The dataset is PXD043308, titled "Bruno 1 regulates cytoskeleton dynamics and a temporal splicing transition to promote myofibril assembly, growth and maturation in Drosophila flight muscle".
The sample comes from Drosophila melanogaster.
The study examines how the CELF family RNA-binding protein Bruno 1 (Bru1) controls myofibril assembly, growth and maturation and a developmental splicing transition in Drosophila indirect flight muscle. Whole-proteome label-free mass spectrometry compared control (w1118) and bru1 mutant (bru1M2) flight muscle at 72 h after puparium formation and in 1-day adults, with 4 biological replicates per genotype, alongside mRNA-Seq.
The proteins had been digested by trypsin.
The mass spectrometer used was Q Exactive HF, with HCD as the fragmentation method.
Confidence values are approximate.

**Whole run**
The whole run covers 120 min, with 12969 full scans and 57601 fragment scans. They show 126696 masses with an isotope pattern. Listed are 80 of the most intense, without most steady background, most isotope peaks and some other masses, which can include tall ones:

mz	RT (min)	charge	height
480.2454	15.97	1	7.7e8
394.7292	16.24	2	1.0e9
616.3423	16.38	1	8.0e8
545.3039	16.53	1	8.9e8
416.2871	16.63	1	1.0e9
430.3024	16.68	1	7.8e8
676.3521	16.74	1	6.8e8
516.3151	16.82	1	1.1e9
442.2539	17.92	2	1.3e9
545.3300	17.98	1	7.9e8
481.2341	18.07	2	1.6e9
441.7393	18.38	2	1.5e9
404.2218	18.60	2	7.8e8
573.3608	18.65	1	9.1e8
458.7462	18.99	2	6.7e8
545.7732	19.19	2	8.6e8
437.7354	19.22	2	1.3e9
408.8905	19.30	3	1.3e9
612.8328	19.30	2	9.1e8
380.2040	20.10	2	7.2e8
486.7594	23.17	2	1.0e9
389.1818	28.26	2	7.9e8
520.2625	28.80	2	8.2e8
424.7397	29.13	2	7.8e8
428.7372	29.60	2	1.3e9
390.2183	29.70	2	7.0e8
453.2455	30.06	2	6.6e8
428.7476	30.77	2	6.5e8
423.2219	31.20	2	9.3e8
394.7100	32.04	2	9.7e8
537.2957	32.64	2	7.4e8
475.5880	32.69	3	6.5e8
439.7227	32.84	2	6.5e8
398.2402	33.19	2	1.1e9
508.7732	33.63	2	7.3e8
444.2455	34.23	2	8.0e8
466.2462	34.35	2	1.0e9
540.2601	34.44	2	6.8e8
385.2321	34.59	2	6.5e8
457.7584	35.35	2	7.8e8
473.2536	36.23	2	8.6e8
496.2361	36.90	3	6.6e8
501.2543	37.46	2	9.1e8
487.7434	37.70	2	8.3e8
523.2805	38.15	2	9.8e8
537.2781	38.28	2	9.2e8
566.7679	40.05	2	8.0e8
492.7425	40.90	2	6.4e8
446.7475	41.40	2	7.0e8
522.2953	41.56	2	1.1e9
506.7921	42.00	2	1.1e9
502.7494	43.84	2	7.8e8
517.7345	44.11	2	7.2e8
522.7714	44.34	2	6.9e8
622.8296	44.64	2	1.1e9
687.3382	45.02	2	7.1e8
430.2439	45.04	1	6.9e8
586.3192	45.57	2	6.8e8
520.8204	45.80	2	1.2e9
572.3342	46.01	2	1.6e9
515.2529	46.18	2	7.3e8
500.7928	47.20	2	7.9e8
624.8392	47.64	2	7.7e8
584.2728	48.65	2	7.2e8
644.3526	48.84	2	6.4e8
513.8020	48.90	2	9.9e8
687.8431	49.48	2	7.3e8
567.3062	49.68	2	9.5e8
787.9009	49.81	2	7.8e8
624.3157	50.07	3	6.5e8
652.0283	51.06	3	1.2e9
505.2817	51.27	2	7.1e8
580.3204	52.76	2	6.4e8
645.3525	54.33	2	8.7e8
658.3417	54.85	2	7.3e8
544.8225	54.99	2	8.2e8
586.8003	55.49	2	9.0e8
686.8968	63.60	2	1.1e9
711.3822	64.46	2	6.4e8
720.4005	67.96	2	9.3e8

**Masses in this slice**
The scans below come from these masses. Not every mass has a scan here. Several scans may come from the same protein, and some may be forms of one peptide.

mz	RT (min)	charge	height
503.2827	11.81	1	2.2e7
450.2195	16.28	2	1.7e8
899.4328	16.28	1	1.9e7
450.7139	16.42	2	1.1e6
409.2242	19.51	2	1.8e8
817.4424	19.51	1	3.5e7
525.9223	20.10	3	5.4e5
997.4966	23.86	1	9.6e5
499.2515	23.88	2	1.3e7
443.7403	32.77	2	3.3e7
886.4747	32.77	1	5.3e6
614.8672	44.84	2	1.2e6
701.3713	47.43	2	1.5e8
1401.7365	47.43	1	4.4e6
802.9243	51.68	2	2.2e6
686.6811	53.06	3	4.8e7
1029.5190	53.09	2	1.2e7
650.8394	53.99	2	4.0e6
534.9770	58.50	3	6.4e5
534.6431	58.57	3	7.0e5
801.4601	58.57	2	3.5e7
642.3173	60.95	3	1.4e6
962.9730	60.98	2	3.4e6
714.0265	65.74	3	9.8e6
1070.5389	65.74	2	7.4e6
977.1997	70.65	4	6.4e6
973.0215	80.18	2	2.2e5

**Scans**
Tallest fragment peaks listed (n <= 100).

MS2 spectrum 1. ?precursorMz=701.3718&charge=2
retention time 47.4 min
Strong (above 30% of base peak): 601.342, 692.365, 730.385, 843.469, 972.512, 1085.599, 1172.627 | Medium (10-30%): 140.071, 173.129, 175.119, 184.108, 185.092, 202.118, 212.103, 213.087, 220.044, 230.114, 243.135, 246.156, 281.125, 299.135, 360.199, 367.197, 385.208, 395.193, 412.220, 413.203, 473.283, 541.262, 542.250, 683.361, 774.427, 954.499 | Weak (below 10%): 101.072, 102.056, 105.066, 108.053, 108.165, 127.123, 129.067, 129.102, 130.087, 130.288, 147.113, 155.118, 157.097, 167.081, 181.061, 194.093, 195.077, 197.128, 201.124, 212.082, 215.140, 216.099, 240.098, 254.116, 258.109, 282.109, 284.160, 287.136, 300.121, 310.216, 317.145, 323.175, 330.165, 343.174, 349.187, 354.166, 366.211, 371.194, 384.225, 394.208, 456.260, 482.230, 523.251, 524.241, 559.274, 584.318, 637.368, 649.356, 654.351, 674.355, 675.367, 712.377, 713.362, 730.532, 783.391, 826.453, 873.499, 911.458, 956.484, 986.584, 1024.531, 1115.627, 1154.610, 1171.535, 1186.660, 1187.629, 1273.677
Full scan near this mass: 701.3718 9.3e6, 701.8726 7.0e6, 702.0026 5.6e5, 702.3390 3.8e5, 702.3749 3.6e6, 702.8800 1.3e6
Annotated peaks: 175.119 -> y1+ +R | 246.156 -> y2+ +A | 360.199 -> y3+ +N | 473.283 -> y4+ +L | 601.342 -> y5+ +Q | 730.385 -> y6+ +E | 843.469 -> y7+ +I | 972.512 -> y8+ +E | 1085.599 -> y9+ +I | 1172.627 -> y10+ +S | 1273.677 -> y11+ +T | 230.114 -> b2+ +QT | 317.145 -> b3+ +S | 559.274 -> b5+ +IE | 343.174 -> y3-NH3+ | 456.260 -> y4-NH3+ | 584.318 -> y5-NH3+ | 712.377 -> y6-H2O+ | 713.362 -> y6-NH3+ | 954.499 -> y8-H2O+ | 1154.610 -> y10-H2O+ | 212.103 -> b2-H2O+ | 213.087 -> b2-NH3+ | 299.135 -> b3-H2O+ | 300.121 -> b3-NH3+ | 412.220 -> b4-H2O+ | 413.203 -> b4-NH3+ | 541.262 -> b5-H2O+ | 542.250 -> b5-NH3+ | 654.351 -> b6-H2O+ | 783.391 -> b7-H2O+ | 1024.531 -> b9-H2O+ | 101.072 -> a1+ | 202.118 -> a2+ | 692.365 -> p-H2O++ | 173.129 -> internal SI-CO | 201.124 -> internal SI | 215.140 -> internal IE-CO | 240.098 -> internal EQ-H2O | 243.135 -> internal IE | 258.109 -> internal EQ | 330.165 -> internal SIE | 371.194 -> internal IEQ | 102.056 -> imm(E)
First choice: QTSIEIEQLNAR
P(correct): 0.99
Alternatives: nothing close

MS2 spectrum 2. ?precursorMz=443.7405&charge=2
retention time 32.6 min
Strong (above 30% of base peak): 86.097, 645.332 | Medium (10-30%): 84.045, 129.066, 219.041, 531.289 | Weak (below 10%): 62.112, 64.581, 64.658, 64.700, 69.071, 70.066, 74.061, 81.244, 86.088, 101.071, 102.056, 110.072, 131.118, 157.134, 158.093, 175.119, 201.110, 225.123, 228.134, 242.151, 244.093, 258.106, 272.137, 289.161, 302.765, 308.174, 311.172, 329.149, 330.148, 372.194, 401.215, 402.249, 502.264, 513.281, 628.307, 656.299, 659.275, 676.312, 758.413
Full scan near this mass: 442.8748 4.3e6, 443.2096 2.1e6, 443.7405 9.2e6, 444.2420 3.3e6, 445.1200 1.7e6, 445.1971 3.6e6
Annotated peaks: 175.119 -> y1+ +R | 289.161 -> y2+ +N | 402.249 -> y3+ +L | 531.289 -> y4+ +E | 645.332 -> y5+ +N | 758.413 -> y6+ +I | 129.066 -> b2+ +GA | 242.151 -> b3+ +I | 158.093 -> y1-NH3+ | 272.137 -> y2-NH3+ | 513.281 -> y4-H2O+ | 628.307 -> y5-NH3+ | 101.071 -> a2+ | 228.134 -> internal IN | 244.093 -> internal NE | 84.045 -> imm(E-H2O) | 86.097 -> imm(L/I) | 102.056 -> imm(E)
First choice: GAINELNR
P(correct): 0.99
Alternatives: nothing close

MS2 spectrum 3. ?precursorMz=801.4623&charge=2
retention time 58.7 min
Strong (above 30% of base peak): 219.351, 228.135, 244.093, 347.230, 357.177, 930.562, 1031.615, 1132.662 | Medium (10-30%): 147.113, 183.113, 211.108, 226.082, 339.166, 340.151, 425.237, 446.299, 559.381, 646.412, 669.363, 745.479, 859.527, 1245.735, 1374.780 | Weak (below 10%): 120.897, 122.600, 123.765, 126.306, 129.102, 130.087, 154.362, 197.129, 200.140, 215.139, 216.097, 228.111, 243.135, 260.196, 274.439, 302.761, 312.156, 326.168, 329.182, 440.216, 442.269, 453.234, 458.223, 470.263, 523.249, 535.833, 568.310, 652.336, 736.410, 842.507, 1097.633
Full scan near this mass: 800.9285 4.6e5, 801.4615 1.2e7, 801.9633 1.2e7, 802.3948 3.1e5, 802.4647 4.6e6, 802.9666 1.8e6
Annotated peaks: 147.113 -> y1+ +K | 260.196 -> y2+ +I | 347.230 -> y3+ +S | 446.299 -> y4+ +V | 559.381 -> y5+ +L | 646.412 -> y6+ +S | 745.479 -> y7+ +V | 859.527 -> y8+ +N | 930.562 -> y9+ +A | 1031.615 -> y10+ +T | 1132.662 -> y11+ +T | 1245.735 -> y12+ +L | 1374.780 -> y13+ +E | 228.135 -> b2+ +IN | 357.177 -> b3+ +E | 470.263 -> b4+ +L | 129.102 -> y1-H2O+ | 130.087 -> y1-NH3+ | 842.507 -> y8-NH3+ | 736.410 -> y14-NH3++ | 211.108 -> b2-NH3+ | 339.166 -> b3-H2O+ | 340.151 -> b3-NH3+ | 453.234 -> b4-NH3+ | 200.140 -> a2+ | 329.182 -> a3+ | 442.269 -> a4+ | 197.129 -> internal LT-H2O | 215.139 -> internal LT | 216.097 -> internal NE-CO | 226.082 -> internal NE-H2O | 243.135 -> internal EL | 244.093 -> internal NE | 458.223 -> internal NELT
First choice: INELTTANVSLVSIK
P(correct): 0.99
Alternatives: nothing close

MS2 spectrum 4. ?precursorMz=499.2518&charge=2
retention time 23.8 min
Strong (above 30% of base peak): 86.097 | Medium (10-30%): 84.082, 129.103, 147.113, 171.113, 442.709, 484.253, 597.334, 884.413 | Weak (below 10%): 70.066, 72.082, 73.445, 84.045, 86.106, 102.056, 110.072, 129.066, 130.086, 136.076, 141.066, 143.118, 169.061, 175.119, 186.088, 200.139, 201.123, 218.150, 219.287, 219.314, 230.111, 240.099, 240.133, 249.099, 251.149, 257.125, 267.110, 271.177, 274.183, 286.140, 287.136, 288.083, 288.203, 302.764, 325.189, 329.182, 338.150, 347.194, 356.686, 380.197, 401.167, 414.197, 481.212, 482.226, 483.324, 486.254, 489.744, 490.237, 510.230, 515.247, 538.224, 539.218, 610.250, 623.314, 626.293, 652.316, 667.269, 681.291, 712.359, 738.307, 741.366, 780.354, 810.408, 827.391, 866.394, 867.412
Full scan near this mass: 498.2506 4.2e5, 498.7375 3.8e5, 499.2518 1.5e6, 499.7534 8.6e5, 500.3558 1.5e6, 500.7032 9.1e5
Annotated peaks: 147.113 -> y1+ +K | 218.150 -> y2+ +A | 347.194 -> y3+ +E | 484.253 -> y4+ +H | 597.334 -> y5+ +L | 712.359 -> y6+ +D | 356.686 -> y6++ | 827.391 -> y7+ +D | 414.197 -> y7++ | 884.413 -> y8+ +G | 442.709 -> y8++ | 171.113 -> b2+ +LG | 286.140 -> b3+ +D | 401.167 -> b4+ +D | 780.354 -> b7+ +LHE | 129.103 -> y1-H2O+ | 130.086 -> y1-NH3+ | 200.139 -> y2-H2O+ | 201.123 -> y2-NH3+ | 329.182 -> y3-H2O+ | 866.394 -> y8-H2O+ | 143.118 -> a2+ | 249.099 -> internal HE-H2O | 251.149 -> internal LH | 267.110 -> internal HE | 288.083 -> internal GDD | 84.045 -> imm(E-H2O) | 84.082 -> imm(K-NH3) | 86.097 -> imm(L/I) | 102.056 -> imm(E) | 110.072 -> imm(H)
First choice: LGDDLHEAK
P(correct): 0.99
Alternatives: nothing close

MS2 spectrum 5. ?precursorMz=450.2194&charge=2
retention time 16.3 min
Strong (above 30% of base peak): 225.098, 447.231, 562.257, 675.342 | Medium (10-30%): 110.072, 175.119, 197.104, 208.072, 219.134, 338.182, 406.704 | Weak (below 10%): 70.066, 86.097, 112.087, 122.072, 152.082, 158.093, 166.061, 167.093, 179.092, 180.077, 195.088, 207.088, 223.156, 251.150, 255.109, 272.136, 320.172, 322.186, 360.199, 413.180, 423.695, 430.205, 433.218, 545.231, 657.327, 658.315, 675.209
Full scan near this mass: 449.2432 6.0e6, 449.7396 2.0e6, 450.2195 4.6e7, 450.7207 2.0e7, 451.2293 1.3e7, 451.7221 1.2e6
Annotated peaks: 175.119 -> y1+ +R | 360.199 -> y3+ +AN | 447.231 -> y4+ +S | 562.257 -> y5+ +D | 675.342 -> y6+ +L | 406.704 -> y7++ +H | 225.098 -> b2+ +SH | 338.182 -> b3+ +L | 158.093 -> y1-NH3+ | 272.136 -> y2-NH3+ | 430.205 -> y4-NH3+ | 545.231 -> y5-NH3+ | 657.327 -> y6-H2O+ | 658.315 -> y6-NH3+ | 207.088 -> b2-H2O+ | 320.172 -> b3-H2O+ | 197.104 -> a2+ | 223.156 -> internal HL-CO | 251.150 -> internal HL | 86.097 -> imm(L/I) | 110.072 -> imm(H) | 112.087 -> imm(R-NH3)
First choice: SHLDSANR
P(correct): 0.99
Alternatives: nothing close

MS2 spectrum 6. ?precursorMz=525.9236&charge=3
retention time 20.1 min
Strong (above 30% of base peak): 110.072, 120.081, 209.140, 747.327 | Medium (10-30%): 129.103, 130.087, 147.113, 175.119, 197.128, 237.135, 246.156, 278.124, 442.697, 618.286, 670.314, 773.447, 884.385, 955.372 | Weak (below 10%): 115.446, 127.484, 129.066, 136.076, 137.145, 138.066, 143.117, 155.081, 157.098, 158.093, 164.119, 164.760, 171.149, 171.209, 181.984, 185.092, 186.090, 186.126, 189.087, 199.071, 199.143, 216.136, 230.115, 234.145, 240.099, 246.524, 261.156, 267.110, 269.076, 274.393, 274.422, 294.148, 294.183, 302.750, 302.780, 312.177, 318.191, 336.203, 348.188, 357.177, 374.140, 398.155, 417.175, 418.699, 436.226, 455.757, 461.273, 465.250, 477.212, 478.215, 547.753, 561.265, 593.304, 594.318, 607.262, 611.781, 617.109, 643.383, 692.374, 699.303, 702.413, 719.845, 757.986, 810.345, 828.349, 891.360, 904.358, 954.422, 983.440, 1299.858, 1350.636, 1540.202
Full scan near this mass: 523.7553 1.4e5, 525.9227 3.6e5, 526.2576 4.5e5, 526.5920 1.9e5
Annotated peaks: 175.119 -> y1+ +R | 618.286 -> y4+ +E(cam)QE | 747.327 -> y5+ +E | 884.385 -> y6+ +H | 442.697 -> y6++ | 670.314 -> y10++ | 719.845 -> y11++ +V | 237.135 -> b2+ +HV | 336.203 -> b3+ +V | 465.250 -> b4+ +E | 593.304 -> b5+ +Q | 692.374 -> b6+ +V | 158.093 -> y1-NH3+ | 547.753 -> y8-NH3++ | 611.781 -> y9-H2O++ | 318.191 -> b3-H2O+ | 209.140 -> a2+ | 171.149 -> internal VV-CO | 199.143 -> internal VV | 267.110 -> internal HE | 357.177 -> internal VEQ | 110.072 -> imm(H)
First choice: HVVEQVHEE(cam)QER
P(correct): 0.35
Alternatives: HVVEQVHEEQE(cam)R, probability 0.30; HVVEQVHE(cam)EQER, probability 0.10

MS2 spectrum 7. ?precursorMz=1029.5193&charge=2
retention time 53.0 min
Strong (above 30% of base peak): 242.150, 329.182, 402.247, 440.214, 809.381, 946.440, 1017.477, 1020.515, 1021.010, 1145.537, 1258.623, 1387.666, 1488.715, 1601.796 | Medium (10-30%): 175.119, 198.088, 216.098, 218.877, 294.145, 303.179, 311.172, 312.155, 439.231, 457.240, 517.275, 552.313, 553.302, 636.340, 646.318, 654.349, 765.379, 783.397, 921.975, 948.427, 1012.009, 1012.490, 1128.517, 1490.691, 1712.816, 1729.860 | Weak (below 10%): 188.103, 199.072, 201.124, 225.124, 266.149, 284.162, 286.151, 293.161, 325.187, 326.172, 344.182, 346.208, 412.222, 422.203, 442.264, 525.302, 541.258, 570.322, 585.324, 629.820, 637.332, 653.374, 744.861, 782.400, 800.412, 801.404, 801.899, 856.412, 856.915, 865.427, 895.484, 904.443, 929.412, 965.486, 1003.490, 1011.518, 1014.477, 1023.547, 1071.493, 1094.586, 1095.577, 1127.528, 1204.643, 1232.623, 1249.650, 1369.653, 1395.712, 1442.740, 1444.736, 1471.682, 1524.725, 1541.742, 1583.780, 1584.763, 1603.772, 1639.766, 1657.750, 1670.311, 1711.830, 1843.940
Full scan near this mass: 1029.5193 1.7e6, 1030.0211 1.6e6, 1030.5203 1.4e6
Annotated peaks: 175.119 -> y1+ +R | 303.179 -> y2+ +Q | 402.247 -> y3+ +V | 517.275 -> y4+ +D | 646.318 -> y5+ +E | 809.381 -> y6+ +Y | 946.440 -> y7+ +H | 1017.477 -> y8+ +A | 1145.537 -> y9+ +Q | 1258.623 -> y10+ +L | 629.820 -> y10++ | 1387.666 -> y11+ +E | 1488.715 -> y12+ +T | 744.861 -> y12++ | 1601.796 -> y13+ +L | 801.404 -> y13++ | 1729.860 -> y14+ +Q | 865.427 -> y14++ | 921.975 -> y15++ +L | 965.486 -> y16++ +S | 216.098 -> b2+ +QS | 329.182 -> b3+ +L | 457.240 -> b4+ +Q | 570.322 -> b5+ +L | 800.412 -> b7+ +TE | 1249.650 -> b11+ | 286.151 -> y2-NH3+ | 929.412 -> y7-NH3+ | 1127.528 -> y9-H2O+ | 1128.517 -> y9-NH3+ | 1369.653 -> y11-H2O+ | 1471.682 -> y12-NH3+ | 1583.780 -> y13-H2O+ | 1584.763 -> y13-NH3+ | 1711.830 -> y14-H2O+ | 1712.816 -> y14-NH3+ | 856.915 -> y14-NH3++ | 198.088 -> b2-H2O+ | 199.072 -> b2-NH3+ | 311.172 -> b3-H2O+ | 312.155 -> b3-NH3+ | 439.231 -> b4-H2O+ | 440.214 -> b4-NH3+ | 552.313 -> b5-H2O+ | 553.302 -> b5-NH3+ | 654.349 -> b6-NH3+ | 782.400 -> b7-H2O+ | 783.397 -> b7-NH3+ | 895.484 -> b8-H2O+ | 1023.547 -> b9-H2O+ | 1094.586 -> b10-H2O+ | 1095.577 -> b10-NH3+ | 1232.623 -> b11-NH3+ | 1524.725 -> b13-NH3+ | 1639.766 -> b14-NH3+ | 188.103 -> a2+ | 1020.515 -> p-H2O++ | 1021.010 -> p-NH3++ | 201.124 -> internal SL | 242.150 -> internal LQ | 326.172 -> internal LTE-H2O | 344.182 -> internal LTE | 442.264 -> internal SLQL | 801.899 -> y13++ 13C
First choice: QSLQLTELQAHYEDVQR
P(correct): 0.99
Alternatives: nothing close

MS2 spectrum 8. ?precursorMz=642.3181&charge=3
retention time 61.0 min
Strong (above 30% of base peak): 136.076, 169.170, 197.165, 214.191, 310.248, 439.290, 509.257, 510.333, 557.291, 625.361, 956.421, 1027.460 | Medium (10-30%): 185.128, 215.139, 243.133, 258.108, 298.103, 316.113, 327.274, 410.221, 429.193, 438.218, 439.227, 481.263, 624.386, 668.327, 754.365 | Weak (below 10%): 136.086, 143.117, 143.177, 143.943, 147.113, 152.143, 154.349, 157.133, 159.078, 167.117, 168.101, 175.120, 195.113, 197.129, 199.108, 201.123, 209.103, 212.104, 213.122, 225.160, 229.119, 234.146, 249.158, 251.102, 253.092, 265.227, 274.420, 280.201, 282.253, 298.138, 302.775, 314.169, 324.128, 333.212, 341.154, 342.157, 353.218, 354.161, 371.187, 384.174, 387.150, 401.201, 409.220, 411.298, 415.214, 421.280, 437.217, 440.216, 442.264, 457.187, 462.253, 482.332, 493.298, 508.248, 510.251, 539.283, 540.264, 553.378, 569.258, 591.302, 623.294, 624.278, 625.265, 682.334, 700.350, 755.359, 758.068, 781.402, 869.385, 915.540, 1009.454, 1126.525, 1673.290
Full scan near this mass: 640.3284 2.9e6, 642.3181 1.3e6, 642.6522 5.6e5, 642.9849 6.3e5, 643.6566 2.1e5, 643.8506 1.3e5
Annotated peaks: 147.113 -> y1+ +K | 234.146 -> y2+ +S | 333.212 -> y3+ +V | 462.253 -> y4+ +E | 591.302 -> y5+ +E | 754.365 -> y6+ +Y | 869.385 -> y7+ +D | 956.421 -> y8+ +S | 1027.460 -> y9+ +A | 1126.525 -> y10+ +V | 243.133 -> b2+ +LE | 371.187 -> b3+ +Q | 700.350 -> b6+ +ELS | 1009.454 -> y9-H2O+ | 354.161 -> b3-NH3+ | 682.334 -> b6-H2O+ | 781.402 -> b7-H2O+ | 215.139 -> a2+ | 136.076 -> imm(Y)
First choice: LEQELSVVASDYEEVSK
P(correct): 0.99
Alternatives: nothing close

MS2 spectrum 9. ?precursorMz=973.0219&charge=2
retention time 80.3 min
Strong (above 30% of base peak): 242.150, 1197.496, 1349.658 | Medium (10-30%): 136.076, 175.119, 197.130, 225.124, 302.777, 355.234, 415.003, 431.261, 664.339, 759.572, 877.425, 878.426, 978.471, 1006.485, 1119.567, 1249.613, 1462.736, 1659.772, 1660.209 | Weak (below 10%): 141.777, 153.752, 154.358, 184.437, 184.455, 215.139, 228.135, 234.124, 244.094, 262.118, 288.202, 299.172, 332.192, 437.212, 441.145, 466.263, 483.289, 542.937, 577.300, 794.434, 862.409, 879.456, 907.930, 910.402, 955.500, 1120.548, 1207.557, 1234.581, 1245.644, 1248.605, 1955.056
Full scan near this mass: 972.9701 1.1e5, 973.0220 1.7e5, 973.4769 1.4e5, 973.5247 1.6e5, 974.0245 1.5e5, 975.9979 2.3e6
Annotated peaks: 332.192 -> y3+ +ANK | 431.261 -> y4+ +V | 1006.485 -> y9+ | 1119.567 -> y10+ +L | 1248.605 -> y11+ +E | 1349.658 -> y12+ +T | 1462.736 -> y13+ +I | 242.150 -> b2+ +LQ | 355.234 -> b3+ +I | 483.289 -> b4+ +Q | 225.124 -> b2-NH3+ | 466.263 -> b4-NH3+ | 1249.613 -> y11+ 13C
First choice: LQIQITELEMSLDVANK
P(correct): 0.99
Alternatives: nothing close

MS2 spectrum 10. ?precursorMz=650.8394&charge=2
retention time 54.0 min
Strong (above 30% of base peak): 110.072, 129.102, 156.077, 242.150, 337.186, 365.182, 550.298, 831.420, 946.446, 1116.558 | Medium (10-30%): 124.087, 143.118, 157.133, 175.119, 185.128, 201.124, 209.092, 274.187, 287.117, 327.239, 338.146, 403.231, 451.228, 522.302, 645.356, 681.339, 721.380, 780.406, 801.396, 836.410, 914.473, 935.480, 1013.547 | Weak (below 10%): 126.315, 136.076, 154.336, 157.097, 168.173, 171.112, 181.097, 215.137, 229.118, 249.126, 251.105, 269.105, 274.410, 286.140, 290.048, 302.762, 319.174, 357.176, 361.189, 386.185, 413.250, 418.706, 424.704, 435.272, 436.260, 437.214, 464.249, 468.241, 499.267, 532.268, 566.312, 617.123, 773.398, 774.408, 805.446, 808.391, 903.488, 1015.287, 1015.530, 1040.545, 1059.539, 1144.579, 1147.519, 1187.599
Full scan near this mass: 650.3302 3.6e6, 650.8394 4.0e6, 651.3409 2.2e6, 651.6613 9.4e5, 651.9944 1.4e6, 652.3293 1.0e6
Annotated peaks: 175.119 -> y1+ +R | 274.187 -> y2+ +V | 403.231 -> y3+ +E | 532.268 -> y4+ +E | 645.356 -> y5+ +L | 774.408 -> y6+ +E | 831.420 -> y7+ +G | 946.446 -> y8+ +N(deam) | 1059.539 -> y9+ +L | 1116.558 -> y10+ +G | 1187.599 -> y11+ +A | 185.128 -> b2+ +LA | 242.150 -> b3+ +G | 157.133 -> a2+ | 286.140 -> internal GLN(deam) | 357.176 -> internal AGLN(deam)
First choice: LAGLN(deam)GELEEVR
P(correct): 0.99
Alternatives: nothing close

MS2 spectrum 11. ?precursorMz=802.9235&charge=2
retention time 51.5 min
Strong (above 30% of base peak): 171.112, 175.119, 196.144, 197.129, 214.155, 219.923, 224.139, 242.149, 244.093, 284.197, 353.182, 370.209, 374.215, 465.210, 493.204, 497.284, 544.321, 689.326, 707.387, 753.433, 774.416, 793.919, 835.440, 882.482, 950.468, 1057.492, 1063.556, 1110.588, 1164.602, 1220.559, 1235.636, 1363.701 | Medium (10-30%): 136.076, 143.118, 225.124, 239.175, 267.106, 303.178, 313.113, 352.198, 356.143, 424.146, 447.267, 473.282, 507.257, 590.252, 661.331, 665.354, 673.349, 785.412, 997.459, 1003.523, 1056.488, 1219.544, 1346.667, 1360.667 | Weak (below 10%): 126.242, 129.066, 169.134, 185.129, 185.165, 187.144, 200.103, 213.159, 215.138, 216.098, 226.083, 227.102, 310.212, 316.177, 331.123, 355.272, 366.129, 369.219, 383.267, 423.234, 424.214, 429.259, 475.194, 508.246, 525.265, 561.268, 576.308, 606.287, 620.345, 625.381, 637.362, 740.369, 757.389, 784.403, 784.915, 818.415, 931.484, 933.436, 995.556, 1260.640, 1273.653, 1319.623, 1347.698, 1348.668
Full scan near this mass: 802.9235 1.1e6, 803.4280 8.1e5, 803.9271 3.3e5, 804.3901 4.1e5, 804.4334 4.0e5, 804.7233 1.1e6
Annotated peaks: 175.119 -> y1+ +R | 303.178 -> y2+ +Q | 374.215 -> y3+ +A | 473.282 -> y4+ +V | 544.321 -> y5+ +A | 707.387 -> y6+ +Y | 835.440 -> y7+ +Q | 950.468 -> y8+ +D | 1063.556 -> y9+ +L | 1164.602 -> y10+ +T | 1235.636 -> y11+ +A | 1363.701 -> y12+ +Q | 242.149 -> b2+ +QL | 370.209 -> b3+ +Q | 818.415 -> y7-NH3+ | 933.436 -> y8-NH3+ | 1346.667 -> y12-NH3+ | 673.349 -> y12-H2O++ | 224.139 -> b2-H2O+ | 225.124 -> b2-NH3+ | 352.198 -> b3-H2O+ | 353.182 -> b3-NH3+ | 423.234 -> b4-H2O+ | 424.214 -> b4-NH3+ | 525.265 -> b5-NH3+ | 637.362 -> b6-H2O+ | 214.155 -> a2+ | 793.919 -> p-H2O++ | 187.144 -> internal TL-CO | 197.129 -> internal TL-H2O | 200.103 -> internal QA | 215.138 -> internal TL | 216.098 -> internal DQ-CO | 244.093 -> internal DQ | 136.076 -> imm(Y)
First choice: QLQATLDQYAVAQR
P(correct): 0.99
Alternatives: nothing close
Probably co-isolated: VALVYGQMNEPPGAR [z=2] - 171.112 -> b2+ | 284.197 -> b3+ | 383.267 -> b4+ | 497.284 -> y5+ | 740.369 -> y7+ | 1056.488 -> y10+

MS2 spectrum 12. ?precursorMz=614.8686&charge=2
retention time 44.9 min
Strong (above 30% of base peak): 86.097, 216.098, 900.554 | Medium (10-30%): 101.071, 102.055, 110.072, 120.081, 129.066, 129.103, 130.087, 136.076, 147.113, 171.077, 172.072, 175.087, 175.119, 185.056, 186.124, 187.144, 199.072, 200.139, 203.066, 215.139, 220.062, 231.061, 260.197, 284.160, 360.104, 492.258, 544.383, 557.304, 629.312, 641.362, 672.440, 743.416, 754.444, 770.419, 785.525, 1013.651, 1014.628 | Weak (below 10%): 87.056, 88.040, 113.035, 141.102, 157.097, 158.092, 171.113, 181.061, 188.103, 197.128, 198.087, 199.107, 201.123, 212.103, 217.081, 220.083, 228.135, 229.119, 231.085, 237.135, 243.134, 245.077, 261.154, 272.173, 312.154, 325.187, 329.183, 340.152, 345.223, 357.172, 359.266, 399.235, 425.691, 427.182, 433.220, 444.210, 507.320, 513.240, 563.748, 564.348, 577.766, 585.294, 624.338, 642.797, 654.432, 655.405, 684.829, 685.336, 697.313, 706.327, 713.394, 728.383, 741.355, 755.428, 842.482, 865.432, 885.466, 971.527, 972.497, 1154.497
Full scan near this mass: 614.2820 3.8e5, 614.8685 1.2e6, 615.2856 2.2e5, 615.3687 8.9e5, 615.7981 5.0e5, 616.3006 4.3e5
Annotated peaks: 147.113 -> y1+ +K | 260.197 -> y2+ +I | 359.266 -> y3+ +V | 544.383 -> y4+ +K(cam) | 672.440 -> y5+ +Q | 785.525 -> y6+ +L | 900.554 -> y7+ +D | 507.320 -> y8++ +I | 564.348 -> y9++ +N | 216.098 -> b2+ +TN | 329.183 -> b3+ +I | 444.210 -> b4+ +D | 129.103 -> y1-H2O+ | 130.087 -> y1-NH3+ | 198.087 -> b2-H2O+ | 199.072 -> b2-NH3+ | 312.154 -> b3-NH3+ | 427.182 -> b4-NH3+ | 188.103 -> a2+ | 86.097 -> imm(L/I) | 87.056 -> imm(N) | 88.040 -> imm(D) | 101.071 -> imm(Q)
First choice: TNIDLQK(cam)VIK
P(correct): 0.90
Alternatives: nothing close

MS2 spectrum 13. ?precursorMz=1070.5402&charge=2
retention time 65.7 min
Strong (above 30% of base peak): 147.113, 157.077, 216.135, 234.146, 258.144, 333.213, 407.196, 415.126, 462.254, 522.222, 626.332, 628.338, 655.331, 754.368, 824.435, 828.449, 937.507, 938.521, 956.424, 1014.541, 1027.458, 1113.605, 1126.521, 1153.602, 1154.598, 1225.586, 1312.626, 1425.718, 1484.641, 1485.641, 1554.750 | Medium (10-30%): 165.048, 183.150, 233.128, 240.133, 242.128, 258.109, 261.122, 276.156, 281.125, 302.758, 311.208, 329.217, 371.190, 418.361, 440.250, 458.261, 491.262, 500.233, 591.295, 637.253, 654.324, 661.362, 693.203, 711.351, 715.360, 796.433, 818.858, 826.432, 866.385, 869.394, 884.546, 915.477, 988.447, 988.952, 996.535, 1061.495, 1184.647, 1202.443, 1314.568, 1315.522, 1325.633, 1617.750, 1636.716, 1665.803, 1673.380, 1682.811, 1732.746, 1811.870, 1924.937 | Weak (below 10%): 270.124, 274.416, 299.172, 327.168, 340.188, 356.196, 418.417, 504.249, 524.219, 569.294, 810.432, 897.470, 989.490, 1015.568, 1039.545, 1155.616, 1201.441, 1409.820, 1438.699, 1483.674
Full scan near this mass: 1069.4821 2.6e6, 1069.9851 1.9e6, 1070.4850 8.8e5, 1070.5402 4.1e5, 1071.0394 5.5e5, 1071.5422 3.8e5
Compared with scan 8, the neutral mass is about 215.13 Da heavier. The peaks in common include that scan's y3+, y4+, y5+, y6+, y7+, y8+, y9+ and y10+. Moved by the same mass: that scan's b2+ to 458.261 (b4+ here), b6+ to 915.477 (b8+ here).
Annotated peaks: 147.113 -> y1+ +K | 234.146 -> y2+ +S | 333.213 -> y3+ +V | 462.254 -> y4+ +E | 591.295 -> y5+ +E | 754.368 -> y6+ +Y | 869.394 -> y7+ +D | 956.424 -> y8+ +S | 1027.458 -> y9+ +A | 1126.521 -> y10+ +V | 1225.586 -> y11+ +V | 1312.626 -> y12+ +S | 1425.718 -> y13+ +L | 1554.750 -> y14+ +E | 1682.811 -> y15+ +Q | 1811.870 -> y16+ +E | 1924.937 -> y17+ +L | 216.135 -> b2+ +SK | 329.217 -> b3+ +L | 458.261 -> b4+ +E | 715.360 -> b6+ +QE | 828.449 -> b7+ +L | 915.477 -> b8+ +S | 1014.541 -> b9+ +V | 1113.605 -> b10+ +V | 1184.647 -> b11+ +A | 1665.803 -> y15-NH3+ | 311.208 -> b3-H2O+ | 440.250 -> b4-H2O+ | 569.294 -> b5-NH3+ | 810.432 -> b7-H2O+ | 897.470 -> b8-H2O+ | 996.535 -> b9-H2O+ | 988.952 -> b18-NH3++ | 240.133 -> internal VAS-H2O | 258.109 -> internal EQ | 258.144 -> internal VAS | 371.190 -> internal LEQ | 500.233 -> internal LEQE
First choice: SKLEQELSVVASDYEEVSK
P(correct): 0.99
Alternatives: nothing close

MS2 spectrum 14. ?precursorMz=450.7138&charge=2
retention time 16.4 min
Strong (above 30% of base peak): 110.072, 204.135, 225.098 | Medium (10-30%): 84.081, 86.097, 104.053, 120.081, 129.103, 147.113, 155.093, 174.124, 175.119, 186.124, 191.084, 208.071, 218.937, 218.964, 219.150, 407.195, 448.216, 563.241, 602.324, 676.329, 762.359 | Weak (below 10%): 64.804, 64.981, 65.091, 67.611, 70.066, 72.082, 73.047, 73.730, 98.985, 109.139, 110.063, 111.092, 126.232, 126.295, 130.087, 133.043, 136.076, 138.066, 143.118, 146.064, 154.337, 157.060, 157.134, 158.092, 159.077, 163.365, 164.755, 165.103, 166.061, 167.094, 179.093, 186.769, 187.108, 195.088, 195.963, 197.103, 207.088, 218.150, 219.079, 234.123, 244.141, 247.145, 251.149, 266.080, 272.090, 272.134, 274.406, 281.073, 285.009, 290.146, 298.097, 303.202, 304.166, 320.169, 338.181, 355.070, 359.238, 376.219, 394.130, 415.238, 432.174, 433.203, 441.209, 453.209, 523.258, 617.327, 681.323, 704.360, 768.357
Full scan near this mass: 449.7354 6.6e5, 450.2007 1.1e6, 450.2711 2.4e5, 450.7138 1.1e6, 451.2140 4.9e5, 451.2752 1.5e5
Relative to scan 5, this peptide measures about 0.99 Da heavier. Recurring here: that scan's b2+, b3+ and y1+. Shifted by that mass, divided by the ion's charge: that scan's y4+ to 448.216, y5+ to 563.241, y6+ to 676.329, y7++ to 407.195.
Annotated peaks: 175.119 -> y1+ +R | 290.146 -> y2+ +N(deam) | 448.216 -> y4+ +SA | 563.241 -> y5+ +D | 676.329 -> y6+ +L | 407.195 -> y7++ +H | 225.098 -> b2+ +SH | 338.181 -> b3+ +L | 453.209 -> b4+ +D | 158.092 -> y1-NH3+ | 272.134 -> y2-H2O+ | 207.088 -> b2-H2O+ | 320.169 -> b3-H2O+ | 197.103 -> a2+ | 86.097 -> imm(L/I) | 110.072 -> imm(H)
First choice: SHLDSAN(deam)R
P(correct): 0.98
Alternatives: nothing close

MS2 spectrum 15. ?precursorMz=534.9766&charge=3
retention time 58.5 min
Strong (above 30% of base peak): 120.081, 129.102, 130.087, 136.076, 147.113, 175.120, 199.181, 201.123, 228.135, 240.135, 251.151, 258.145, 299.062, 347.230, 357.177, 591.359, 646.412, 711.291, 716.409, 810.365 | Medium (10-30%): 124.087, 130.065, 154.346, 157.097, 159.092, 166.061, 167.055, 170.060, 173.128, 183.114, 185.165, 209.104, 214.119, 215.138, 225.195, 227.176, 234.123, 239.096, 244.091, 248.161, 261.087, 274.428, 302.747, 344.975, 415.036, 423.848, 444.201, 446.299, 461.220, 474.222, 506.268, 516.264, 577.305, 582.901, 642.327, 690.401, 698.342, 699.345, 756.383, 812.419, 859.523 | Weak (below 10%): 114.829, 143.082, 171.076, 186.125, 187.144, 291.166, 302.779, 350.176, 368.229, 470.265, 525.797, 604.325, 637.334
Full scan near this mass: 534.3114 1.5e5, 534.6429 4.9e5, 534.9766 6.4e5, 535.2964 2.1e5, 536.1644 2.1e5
Annotated peaks: 147.113 -> y1+ +K | 347.230 -> y3+ +SI | 446.299 -> y4+ +V | 646.412 -> y6+ +SL | 859.523 -> y8+ +NV | 228.135 -> b2+ +IN | 357.177 -> b3+ +E | 470.265 -> b4+ +L | 129.102 -> y1-H2O+ | 130.087 -> y1-NH3+ | 215.138 -> y4-NH3++
First choice: INELTTANVSLVSIK as its M+1 isotope
P(correct): 0.99
Alternatives: nothing close

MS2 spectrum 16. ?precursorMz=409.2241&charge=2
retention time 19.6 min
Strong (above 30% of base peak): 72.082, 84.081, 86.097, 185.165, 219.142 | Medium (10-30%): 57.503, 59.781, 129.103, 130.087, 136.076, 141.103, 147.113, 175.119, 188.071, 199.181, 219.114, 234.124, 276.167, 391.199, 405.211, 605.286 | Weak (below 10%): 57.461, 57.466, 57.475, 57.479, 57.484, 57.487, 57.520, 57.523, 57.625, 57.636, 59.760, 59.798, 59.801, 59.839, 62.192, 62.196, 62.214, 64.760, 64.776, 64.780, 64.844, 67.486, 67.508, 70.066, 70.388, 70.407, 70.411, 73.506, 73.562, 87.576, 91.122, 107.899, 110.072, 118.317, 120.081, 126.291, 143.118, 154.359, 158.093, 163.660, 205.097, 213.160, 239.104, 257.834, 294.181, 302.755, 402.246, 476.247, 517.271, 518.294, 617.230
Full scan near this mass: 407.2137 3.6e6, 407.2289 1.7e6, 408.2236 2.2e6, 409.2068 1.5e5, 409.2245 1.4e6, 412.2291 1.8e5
Annotated peaks: 175.119 -> y1+ +R | 276.167 -> y2+ +T | 405.211 -> y3+ +E | 476.247 -> y4+ +A | 605.286 -> y5+ +E | 213.160 -> b2+ +VI | 158.093 -> y1-NH3+ | 185.165 -> a2+ | 72.082 -> imm(V) | 86.097 -> imm(L/I)
First choice: VIEAETR
P(correct): 0.90
Alternatives: VLEAETR, probability 0.10

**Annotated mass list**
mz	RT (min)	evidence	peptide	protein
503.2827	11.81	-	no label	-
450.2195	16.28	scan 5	SHLDSANR	Prm
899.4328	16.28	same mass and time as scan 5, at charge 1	SHLDSANR	Prm
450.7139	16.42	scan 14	SHLDSAN(deam)R	Prm
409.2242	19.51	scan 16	VIEAETR	Prm (or a close relative)
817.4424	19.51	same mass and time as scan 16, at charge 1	VIEAETR	Prm (or a close relative)
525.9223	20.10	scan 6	HVVEQVHEE(cam)QER (only a guess)	Prm, if the peptide is right
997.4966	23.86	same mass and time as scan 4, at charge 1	LGDDLHEAK	Prm
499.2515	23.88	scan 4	LGDDLHEAK	Prm
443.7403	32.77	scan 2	GAINELNR	Prm
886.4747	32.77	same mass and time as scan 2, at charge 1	GAINELNR	Prm
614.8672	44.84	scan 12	TNIDLQK(cam)VIK	Prm
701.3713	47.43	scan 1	QTSIEIEQLNAR	Prm
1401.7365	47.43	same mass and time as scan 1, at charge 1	QTSIEIEQLNAR	Prm
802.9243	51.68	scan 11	QLQATLDQYAVAQR	Prm
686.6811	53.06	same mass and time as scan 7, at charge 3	QSLQLTELQAHYEDVQR	Prm
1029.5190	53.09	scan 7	QSLQLTELQAHYEDVQR	Prm
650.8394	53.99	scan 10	LAGLN(deam)GELEEVR	Prm
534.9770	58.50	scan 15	INELTTANVSLVSIK as its M+1 isotope	Prm
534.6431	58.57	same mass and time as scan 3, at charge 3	INELTTANVSLVSIK	Prm
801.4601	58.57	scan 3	INELTTANVSLVSIK	Prm
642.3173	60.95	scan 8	LEQELSVVASDYEEVSK	Prm
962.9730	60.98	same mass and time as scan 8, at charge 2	LEQELSVVASDYEEVSK	Prm
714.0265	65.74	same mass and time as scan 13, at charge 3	SKLEQELSVVASDYEEVSK	Prm
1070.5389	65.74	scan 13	SKLEQELSVVASDYEEVSK	Prm
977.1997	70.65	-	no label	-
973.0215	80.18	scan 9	LQIQITELEMSLDVANK	Prm

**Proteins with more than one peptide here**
- Scans 1, 2, 3, 4, 5, 7, 8, 9, 10, 11, 12, 13, 14, 15 and 16: 13 peptides of Paramyosin, long form (Prm, P35415). These scans cover residues 434-450, 518-536, 548-574, 576-606, 608-627 and 643-676 of its 879 residues. 1 of the peptides could also come from a close relative. Scan 6 may belong here too.